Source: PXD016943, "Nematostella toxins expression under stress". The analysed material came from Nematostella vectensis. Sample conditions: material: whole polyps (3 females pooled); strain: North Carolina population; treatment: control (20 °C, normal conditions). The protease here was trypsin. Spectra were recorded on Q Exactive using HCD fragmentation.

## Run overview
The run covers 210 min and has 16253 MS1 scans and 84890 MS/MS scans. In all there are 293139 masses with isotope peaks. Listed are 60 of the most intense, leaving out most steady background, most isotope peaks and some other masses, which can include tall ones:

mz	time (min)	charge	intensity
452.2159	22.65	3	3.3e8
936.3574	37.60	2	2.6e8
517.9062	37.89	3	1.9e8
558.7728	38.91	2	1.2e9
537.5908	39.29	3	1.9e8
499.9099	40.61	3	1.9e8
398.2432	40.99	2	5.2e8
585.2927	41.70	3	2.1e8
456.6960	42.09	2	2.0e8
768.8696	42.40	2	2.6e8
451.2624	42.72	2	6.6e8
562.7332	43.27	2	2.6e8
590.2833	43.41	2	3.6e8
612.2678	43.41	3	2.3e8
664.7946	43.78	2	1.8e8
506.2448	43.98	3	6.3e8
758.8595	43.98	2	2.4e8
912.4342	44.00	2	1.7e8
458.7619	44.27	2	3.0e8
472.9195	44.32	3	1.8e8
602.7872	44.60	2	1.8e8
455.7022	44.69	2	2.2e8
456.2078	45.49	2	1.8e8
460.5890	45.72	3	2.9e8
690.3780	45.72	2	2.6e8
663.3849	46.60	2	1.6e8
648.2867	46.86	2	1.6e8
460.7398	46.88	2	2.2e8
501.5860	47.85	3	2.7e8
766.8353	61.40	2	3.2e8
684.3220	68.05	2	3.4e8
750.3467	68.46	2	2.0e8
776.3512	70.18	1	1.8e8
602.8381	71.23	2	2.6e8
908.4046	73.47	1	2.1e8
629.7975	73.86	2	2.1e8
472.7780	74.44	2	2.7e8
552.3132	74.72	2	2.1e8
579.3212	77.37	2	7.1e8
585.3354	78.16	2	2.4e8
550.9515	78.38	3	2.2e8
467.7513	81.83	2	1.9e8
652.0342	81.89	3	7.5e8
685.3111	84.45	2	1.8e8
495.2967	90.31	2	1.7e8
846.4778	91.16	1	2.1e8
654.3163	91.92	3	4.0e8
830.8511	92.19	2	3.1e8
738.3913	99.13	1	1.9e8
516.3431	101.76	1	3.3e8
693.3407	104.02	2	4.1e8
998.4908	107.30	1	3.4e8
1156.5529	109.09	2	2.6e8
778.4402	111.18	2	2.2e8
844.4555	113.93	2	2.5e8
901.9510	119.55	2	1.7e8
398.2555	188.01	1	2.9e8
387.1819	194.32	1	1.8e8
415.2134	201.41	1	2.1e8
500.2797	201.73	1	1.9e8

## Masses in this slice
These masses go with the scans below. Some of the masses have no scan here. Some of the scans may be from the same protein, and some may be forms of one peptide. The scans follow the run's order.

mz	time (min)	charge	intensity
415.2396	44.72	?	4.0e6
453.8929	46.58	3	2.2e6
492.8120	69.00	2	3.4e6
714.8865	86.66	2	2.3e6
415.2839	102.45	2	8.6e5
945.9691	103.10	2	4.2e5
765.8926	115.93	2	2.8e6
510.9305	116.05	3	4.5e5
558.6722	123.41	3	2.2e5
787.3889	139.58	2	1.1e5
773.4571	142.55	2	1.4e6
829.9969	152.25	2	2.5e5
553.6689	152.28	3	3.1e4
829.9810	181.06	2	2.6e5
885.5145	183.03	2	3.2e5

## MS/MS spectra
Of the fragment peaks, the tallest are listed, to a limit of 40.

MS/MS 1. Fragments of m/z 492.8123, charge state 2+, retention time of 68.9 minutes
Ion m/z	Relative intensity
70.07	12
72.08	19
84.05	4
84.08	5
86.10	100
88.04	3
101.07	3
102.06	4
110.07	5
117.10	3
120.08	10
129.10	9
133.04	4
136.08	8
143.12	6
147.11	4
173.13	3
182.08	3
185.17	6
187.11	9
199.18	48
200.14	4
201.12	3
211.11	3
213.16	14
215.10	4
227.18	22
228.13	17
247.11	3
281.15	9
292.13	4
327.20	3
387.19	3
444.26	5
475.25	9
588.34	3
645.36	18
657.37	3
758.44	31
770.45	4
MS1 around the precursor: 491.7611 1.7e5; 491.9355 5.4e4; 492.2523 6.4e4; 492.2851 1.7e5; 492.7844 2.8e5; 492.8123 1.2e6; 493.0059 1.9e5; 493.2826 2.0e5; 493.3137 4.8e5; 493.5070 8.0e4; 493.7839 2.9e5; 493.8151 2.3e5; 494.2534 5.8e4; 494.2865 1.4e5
Ranking:
* IIIGIAQEK	near certain, 99%
From: Uncharacterized protein (NEMVEDRAFT_v1g246737, A7SQB5)
Explained peaks: Imm-E-H2O = 84.05, Imm-K-NH3 = 84.08, Imm-L/I = 86.10, Imm-Q = 101.07, Imm-E = 102.06, y1-H2O = 129.10, y1 = 147.11, a2 = 199.18, b2 = 227.18, y3-NH3 = 387.19, y4 = 475.25, y5 = 588.34, y6 = 645.36, y7 = 758.44

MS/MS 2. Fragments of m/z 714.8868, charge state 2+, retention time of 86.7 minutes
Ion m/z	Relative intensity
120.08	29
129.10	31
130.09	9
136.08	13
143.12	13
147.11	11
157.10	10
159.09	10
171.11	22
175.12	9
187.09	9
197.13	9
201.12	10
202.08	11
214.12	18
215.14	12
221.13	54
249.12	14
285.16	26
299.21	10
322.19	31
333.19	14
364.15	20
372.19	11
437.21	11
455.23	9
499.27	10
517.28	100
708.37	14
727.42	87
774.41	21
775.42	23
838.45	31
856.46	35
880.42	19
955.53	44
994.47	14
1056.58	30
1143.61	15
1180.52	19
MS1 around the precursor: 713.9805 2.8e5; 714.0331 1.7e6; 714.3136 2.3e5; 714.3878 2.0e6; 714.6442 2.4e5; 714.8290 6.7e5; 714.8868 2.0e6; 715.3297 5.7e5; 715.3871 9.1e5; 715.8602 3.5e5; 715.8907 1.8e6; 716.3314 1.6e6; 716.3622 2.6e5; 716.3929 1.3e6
Ranking:
* LGNSTVEPLPSWK with an M+1 precursor	near certain, 99%
From: Calx-beta domain-containing protein (NEMVEDRAFT_v1g246781, A7SQL7)
Explained peaks: y1-H2O = 129.10, y1-NH3 = 130.09, a2 = 143.12, y1 = 147.11, Imm-W = 159.09, b2 = 171.11, int. TV = 201.12, int. NS = 202.08, b3 = 285.16, y2 = 333.19, b4 = 372.19, b5-H2O = 455.23, y4-H2O = 499.27, y4 = 517.28, y6 = 727.42, y7-H2O = 838.45, y7 = 856.46, y8 = 955.53, y9 = 1056.58, y10 = 1143.61

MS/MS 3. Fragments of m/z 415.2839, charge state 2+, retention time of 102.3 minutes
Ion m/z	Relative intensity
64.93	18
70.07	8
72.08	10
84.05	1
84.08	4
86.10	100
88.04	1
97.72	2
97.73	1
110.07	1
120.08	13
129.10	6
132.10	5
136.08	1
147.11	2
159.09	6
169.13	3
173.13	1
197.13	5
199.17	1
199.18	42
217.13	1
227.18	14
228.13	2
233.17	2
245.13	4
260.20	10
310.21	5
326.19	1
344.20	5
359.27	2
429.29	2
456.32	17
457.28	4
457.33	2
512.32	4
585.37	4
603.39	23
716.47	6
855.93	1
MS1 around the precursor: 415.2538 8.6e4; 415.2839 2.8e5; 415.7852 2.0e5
Ranking:
* LLFPVLK	near certain, 99%
From: Uncharacterized protein (NEMVEDRAFT_v1g246737, A7SQB5)
Explained peaks: Imm-P = 70.07, Imm-V = 72.08, Imm-K-NH3 = 84.08, Imm-L/I = 86.10, Imm-F = 120.08, y1-H2O = 129.10, y1 = 147.11, int. PV-CO = 169.13, int. PV = 197.13, a2 = 199.18, int. FP-CO = 217.13, b2 = 227.18, int. FP = 245.13, y2 = 260.20, int. PVL = 310.21, int. FPV = 344.20, y3 = 359.27, y4 = 456.32, y5 = 603.39, y6 = 716.47

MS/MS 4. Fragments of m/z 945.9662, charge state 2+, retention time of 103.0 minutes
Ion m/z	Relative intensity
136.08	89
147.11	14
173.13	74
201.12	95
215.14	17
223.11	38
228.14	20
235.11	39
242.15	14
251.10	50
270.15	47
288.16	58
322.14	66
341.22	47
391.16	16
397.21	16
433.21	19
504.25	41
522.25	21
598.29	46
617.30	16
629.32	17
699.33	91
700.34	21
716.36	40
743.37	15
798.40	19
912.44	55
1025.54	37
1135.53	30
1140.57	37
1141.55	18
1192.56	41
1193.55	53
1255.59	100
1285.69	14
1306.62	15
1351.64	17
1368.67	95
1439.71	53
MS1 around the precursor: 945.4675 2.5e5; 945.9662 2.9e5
Ranking:
* SLSYALDDLNVTSNSYK with an M+1 precursor	near certain, 99%
From: Calx-beta domain-containing protein (NEMVEDRAFT_v1g246781, A7SQL7)
Explained peaks: Imm-Y = 136.08, y1 = 147.11, a2 = 173.13, b2 = 201.12, int. SY-CO = 223.11, int. LN = 228.14, int. YA = 235.11, int. SY = 251.10, b3-H2O = 270.15, b3 = 288.16, int. SYA = 322.14, y3 = 397.21, b4-H2O = 433.21, b5-H2O = 504.25, b5 = 522.25, y5 = 598.29, y6 = 699.33, y7 = 798.40, y8 = 912.44, y9 = 1025.54, y10 = 1140.57, y11 = 1255.59, y12-NH3 = 1351.64, y12 = 1368.67, y13 = 1439.71

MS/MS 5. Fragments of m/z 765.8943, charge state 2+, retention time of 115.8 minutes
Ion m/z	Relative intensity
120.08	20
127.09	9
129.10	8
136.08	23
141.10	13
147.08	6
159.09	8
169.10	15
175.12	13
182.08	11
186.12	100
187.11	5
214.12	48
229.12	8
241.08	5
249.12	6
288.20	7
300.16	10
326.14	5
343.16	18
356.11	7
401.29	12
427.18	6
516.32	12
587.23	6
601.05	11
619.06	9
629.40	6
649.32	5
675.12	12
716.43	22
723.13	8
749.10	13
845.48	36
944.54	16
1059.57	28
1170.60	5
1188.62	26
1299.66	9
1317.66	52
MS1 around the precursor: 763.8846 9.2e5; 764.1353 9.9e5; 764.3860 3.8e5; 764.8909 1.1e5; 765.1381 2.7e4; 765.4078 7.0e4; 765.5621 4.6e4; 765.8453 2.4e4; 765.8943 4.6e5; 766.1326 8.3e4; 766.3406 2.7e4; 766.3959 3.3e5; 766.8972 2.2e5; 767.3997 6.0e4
Ranking:
* NVEEDVESLDILR	near certain, 99%
From: Calx-beta domain-containing protein (NEMVEDRAFT_v1g246781, A7SQL7)
Explained peaks: y1 = 175.12, a2 = 186.12, b2 = 214.12, int. VE = 229.12, y2 = 288.20, b3-NH3 = 326.14, b3 = 343.16, y3 = 401.29, y4 = 516.32, b5 = 587.23, y5 = 629.40, y6 = 716.43, y7 = 845.48, y8 = 944.54, y9 = 1059.57, y10-H2O = 1170.60, y10 = 1188.62, y11-H2O = 1299.66, y11 = 1317.66

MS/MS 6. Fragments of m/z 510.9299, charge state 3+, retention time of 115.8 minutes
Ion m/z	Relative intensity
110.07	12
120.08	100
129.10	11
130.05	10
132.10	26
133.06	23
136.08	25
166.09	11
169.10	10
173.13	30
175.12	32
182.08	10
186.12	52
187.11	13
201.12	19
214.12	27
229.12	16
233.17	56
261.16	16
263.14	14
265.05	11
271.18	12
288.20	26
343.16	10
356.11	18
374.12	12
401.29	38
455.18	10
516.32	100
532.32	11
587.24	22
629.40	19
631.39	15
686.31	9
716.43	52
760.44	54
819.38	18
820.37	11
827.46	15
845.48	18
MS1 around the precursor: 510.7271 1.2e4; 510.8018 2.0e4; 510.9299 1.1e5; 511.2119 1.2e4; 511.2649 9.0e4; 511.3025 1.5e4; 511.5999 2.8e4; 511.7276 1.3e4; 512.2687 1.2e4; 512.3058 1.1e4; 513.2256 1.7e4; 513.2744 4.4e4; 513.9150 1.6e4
Same neutral mass as scan 5, in a different charge state and at about the same time. The peaks in common include that scan's b5, y1, y2, y3, y4, y5, y6 and y7.
Ranking:
* NVEEDVESLDILR	near certain, 99%
From: Calx-beta domain-containing protein (NEMVEDRAFT_v1g246781, A7SQL7)
Explained peaks: int. SL-CO = 173.13, y1 = 175.12, a2 = 186.12, int. SL = 201.12, b2 = 214.12, int. VE = 229.12, y2-NH3 = 271.18, y2 = 288.20, b3 = 343.16, int. EED-H2O = 356.11, int. EED = 374.12, y3 = 401.29, b4-NH3 = 455.18, y4 = 516.32, b5 = 587.24, y5 = 629.40, b6 = 686.31, y6 = 716.43, y7-H2O = 827.46, y7 = 845.48

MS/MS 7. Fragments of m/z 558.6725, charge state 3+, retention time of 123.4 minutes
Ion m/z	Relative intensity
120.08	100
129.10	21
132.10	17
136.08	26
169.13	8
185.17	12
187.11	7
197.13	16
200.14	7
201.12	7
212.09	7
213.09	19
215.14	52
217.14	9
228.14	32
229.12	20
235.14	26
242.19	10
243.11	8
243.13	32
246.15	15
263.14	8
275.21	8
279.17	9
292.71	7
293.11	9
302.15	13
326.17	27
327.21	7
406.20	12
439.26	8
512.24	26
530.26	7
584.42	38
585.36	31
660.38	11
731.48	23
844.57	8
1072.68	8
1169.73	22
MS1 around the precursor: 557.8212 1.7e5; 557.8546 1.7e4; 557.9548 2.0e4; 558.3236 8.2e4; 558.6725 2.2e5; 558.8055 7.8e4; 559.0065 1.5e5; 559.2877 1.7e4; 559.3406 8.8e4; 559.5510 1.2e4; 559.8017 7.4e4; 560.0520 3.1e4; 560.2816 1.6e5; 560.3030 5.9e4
Ranking:
* LEYVPDLLFPVLKK	near certain, 99%
From: Uncharacterized protein (NEMVEDRAFT_v1g246737, A7SQB5)
Explained peaks: Imm-F = 120.08, y1-H2O = 129.10, Imm-Y = 136.08, int. VP-CO = 169.13, int. VP = 197.13, int. DL-CO = 201.12, int. PD = 213.09, a2 = 215.14, int. DL = 229.12, int. YV-CO = 235.14, int. LK = 242.19, b2 = 243.13, int. YV = 263.14, y2 = 275.21, y5++ = 292.71, int. EY = 293.11, int. PDL = 326.17, b3 = 406.20, int. PDLL = 439.26, y5 = 584.42, y6 = 731.48, y7 = 844.57, y9 = 1072.68, y10 = 1169.73

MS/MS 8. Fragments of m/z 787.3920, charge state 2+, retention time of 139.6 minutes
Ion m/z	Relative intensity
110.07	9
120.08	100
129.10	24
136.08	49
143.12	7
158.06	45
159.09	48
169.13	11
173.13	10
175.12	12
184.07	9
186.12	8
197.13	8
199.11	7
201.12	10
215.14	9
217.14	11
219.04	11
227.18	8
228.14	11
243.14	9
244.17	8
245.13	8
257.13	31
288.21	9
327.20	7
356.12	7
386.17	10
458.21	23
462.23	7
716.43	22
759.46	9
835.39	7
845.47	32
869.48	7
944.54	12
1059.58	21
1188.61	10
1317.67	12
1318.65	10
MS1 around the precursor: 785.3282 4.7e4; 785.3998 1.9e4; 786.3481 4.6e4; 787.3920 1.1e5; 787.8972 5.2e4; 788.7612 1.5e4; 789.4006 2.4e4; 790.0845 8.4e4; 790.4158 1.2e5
Relative to scan 5, the neutral mass is about 43.00 Da heavier. The peaks in common include scan 5's y1, y2, y6, y7, y8, y9 and y10. Moved by the same mass: that scan's b3 to 386.17.
Ranking:
* (+43.01)-NVEEDVESLDILR	very likely, 90%
From: Calx-beta domain-containing protein (NEMVEDRAFT_v1g246781, A7SQL7)
Explained peaks: b1 = 158.06, y1 = 175.12, b2 = 257.13, y2 = 288.21, b3 = 386.17, y6 = 716.43, y7 = 845.47, y8 = 944.54, y9 = 1059.58, y10 = 1188.61

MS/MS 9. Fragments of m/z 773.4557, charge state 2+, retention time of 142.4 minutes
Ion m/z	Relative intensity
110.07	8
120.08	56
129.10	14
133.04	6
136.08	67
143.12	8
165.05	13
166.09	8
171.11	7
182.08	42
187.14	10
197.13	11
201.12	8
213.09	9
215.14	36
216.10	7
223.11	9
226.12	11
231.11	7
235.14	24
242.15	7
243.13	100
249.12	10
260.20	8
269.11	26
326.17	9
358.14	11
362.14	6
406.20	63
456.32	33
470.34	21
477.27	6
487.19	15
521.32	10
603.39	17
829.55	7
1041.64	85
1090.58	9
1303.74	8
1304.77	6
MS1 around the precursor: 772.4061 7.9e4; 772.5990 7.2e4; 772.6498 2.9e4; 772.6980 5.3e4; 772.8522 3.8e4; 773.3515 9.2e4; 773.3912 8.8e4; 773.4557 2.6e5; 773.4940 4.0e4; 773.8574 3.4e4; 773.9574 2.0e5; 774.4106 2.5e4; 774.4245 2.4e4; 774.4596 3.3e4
Against scan 7, the neutral mass is about 128.10 Da lighter. Recurring here: scan 7's b2 and b3. Shifted by that mass: that scan's y5 to 456.32 (y4 here), y6 to 603.39 (y5 here), y10 to 1041.64 (y9 here).
Ranking:
* LEYVPDLLFPVLK	near certain, 99%
From: Uncharacterized protein (NEMVEDRAFT_v1g246737, A7SQB5)
Explained peaks: Imm-F = 120.08, y1-H2O = 129.10, Imm-Y = 136.08, int. VP = 197.13, int. PD = 213.09, a2 = 215.14, b2 = 243.13, y2 = 260.20, int. PDL = 326.17, b3 = 406.20, y4 = 456.32, y9++ = 521.32, y5 = 603.39, y7 = 829.55, y9 = 1041.64, b9 = 1090.58

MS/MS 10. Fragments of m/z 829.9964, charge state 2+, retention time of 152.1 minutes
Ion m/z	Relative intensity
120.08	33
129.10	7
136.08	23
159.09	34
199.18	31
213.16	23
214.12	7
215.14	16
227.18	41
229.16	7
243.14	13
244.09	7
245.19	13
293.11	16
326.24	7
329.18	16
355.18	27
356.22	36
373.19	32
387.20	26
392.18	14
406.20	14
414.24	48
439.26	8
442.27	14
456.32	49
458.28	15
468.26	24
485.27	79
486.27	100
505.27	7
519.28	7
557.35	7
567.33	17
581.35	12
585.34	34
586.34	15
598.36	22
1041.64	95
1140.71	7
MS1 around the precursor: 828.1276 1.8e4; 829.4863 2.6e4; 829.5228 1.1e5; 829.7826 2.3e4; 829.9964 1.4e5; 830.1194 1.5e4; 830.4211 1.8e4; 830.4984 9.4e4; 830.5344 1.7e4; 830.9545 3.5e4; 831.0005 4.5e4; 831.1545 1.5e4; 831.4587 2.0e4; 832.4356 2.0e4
Compared with scan 9, the neutral mass is about 113.08 Da heavier. Shared peaks include that scan's y4 and y9. Shifted by that mass: scan 9's b2 to 356.22 (b3 here), b3 to 519.28 (b4 here).
Ranking:
* LLEYVPDLLFPVLK	very likely, 85%
From: Uncharacterized protein (NEMVEDRAFT_v1g246737, A7SQB5)
Explained peaks: Imm-F = 120.08, y1-H2O = 129.10, Imm-Y = 136.08, a2 = 199.18, b2 = 227.18, b3 = 356.22, int. EYV = 392.18, int. LEY = 406.20, int. PDLL = 439.26, y4 = 456.32, int. LEYV = 505.27, b4 = 519.28, y9 = 1041.64, y10 = 1140.71

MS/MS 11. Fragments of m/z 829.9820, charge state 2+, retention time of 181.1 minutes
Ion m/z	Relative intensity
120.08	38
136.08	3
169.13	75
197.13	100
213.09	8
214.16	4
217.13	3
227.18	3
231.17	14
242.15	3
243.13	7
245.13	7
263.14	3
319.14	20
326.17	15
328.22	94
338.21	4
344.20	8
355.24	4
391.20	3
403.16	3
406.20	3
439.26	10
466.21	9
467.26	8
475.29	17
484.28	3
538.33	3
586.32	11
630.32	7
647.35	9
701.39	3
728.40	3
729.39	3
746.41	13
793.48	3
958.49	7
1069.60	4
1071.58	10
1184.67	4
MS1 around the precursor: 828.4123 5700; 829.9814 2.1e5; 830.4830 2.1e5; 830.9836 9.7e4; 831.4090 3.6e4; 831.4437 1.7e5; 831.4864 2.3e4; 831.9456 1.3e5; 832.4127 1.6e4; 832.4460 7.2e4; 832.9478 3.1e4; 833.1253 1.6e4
Ranking:
* QLLEYVPDLLFPVL	near certain, 99%
From: Uncharacterized protein (NEMVEDRAFT_v1g246737, A7SQB5)
Explained peaks: Imm-F = 120.08, Imm-Y = 136.08, int. VP-CO = 169.13, int. VP = 197.13, int. PD = 213.09, a2 = 214.16, int. FP-CO = 217.13, int. LL = 227.18, y2 = 231.17, b2 = 242.15, int. LE = 243.13, int. FP = 245.13, int. YV = 263.14, int. PDL = 326.17, y3 = 328.22, b3-NH3 = 338.21, int. FPV = 344.20, b3 = 355.24, int. LEY = 406.20, int. PDLL = 439.26, b4-NH3 = 467.26, y4 = 475.29, b4 = 484.28, int. PDLLF = 586.32, b5-NH3 = 630.32, b5 = 647.35, b6-H2O = 728.40, b6-NH3 = 729.39, b6 = 746.41, b8 = 958.49, b9 = 1071.58, b10 = 1184.67

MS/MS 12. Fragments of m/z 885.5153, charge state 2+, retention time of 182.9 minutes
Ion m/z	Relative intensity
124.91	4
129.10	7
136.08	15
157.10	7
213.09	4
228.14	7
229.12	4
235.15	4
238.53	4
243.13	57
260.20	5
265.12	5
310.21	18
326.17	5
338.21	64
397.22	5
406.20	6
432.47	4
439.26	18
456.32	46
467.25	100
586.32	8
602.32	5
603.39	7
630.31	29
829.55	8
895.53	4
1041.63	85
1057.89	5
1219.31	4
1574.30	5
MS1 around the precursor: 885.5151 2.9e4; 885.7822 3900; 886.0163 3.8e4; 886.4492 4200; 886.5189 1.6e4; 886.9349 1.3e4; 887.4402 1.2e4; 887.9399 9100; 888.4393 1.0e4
Relative to scan 10, this peptide measures about 111.04 Da heavier. Recurring here: scan 10's y4 and y9. Shifted by that mass: that scan's b2 to 338.21 (b3 here), b3 to 467.25 (b4 here), b4 to 630.31 (b5 here).
Ranking:
* (-17.03)-QLLEYVPDLLFPVLK	near certain, 99%
From: Uncharacterized protein (NEMVEDRAFT_v1g246737, A7SQB5)
Explained peaks: y1-H2O = 129.10, Imm-Y = 136.08, int. PD = 213.09, int. DL = 229.12, int. LE = 243.13, y2 = 260.20, a3 = 310.21, int. PDL = 326.17, b3 = 338.21, a4 = 439.26, y4 = 456.32, b4 = 467.25, int. PDLLF = 586.32, a5 = 602.32, y5 = 603.39, b5 = 630.31, y7 = 829.55, y9 = 1041.63

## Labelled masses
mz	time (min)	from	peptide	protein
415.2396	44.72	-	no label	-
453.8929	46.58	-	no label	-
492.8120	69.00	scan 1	IIIGIAQEK	Uncharacterized protein (A7SQB5)
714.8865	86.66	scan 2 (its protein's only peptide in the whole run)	LGNSTVEPLPSWK with an M+1 precursor	Calx-beta domain-containing protein (A7SQL7) (rests on one peptide)
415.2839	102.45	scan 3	LLFPVLK	Uncharacterized protein (A7SQB5)
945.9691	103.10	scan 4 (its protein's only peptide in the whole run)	SLSYALDDLNVTSNSYK with an M+1 precursor	Calx-beta domain-containing protein (A7SQL7) (rests on one peptide)
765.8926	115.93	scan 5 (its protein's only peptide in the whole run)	NVEEDVESLDILR	Calx-beta domain-containing protein (A7SQL7) (rests on one peptide)
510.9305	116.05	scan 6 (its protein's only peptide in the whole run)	NVEEDVESLDILR	Calx-beta domain-containing protein (A7SQL7) (rests on one peptide)
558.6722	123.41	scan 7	LEYVPDLLFPVLKK	Uncharacterized protein (A7SQB5)
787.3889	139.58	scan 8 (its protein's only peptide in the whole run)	(+43.01)-NVEEDVESLDILR	Calx-beta domain-containing protein (A7SQL7) (rests on one peptide)
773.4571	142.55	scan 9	LEYVPDLLFPVLK	Uncharacterized protein (A7SQB5)
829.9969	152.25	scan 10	LLEYVPDLLFPVLK	Uncharacterized protein (A7SQB5)
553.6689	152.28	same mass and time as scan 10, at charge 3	LLEYVPDLLFPVLK	Uncharacterized protein (A7SQB5)
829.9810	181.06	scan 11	QLLEYVPDLLFPVL	Uncharacterized protein (A7SQB5)
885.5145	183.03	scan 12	(-17.03)-QLLEYVPDLLFPVLK	Uncharacterized protein (A7SQB5)

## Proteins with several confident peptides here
- Scans 1, 3, 7, 9, 10, 11 and 12: 7 peptides of Uncharacterized protein (NEMVEDRAFT_v1g246737, A7SQB5). These scans cover residues 59-83 of its 122 residues.
- Scans 2, 4, 5, 6 and 8: 3 peptides of Calx-beta domain-containing protein (NEMVEDRAFT_v1g246781, A7SQL7). These scans cover residues 370-382, 420-436 and 476-488 of its 518 residues.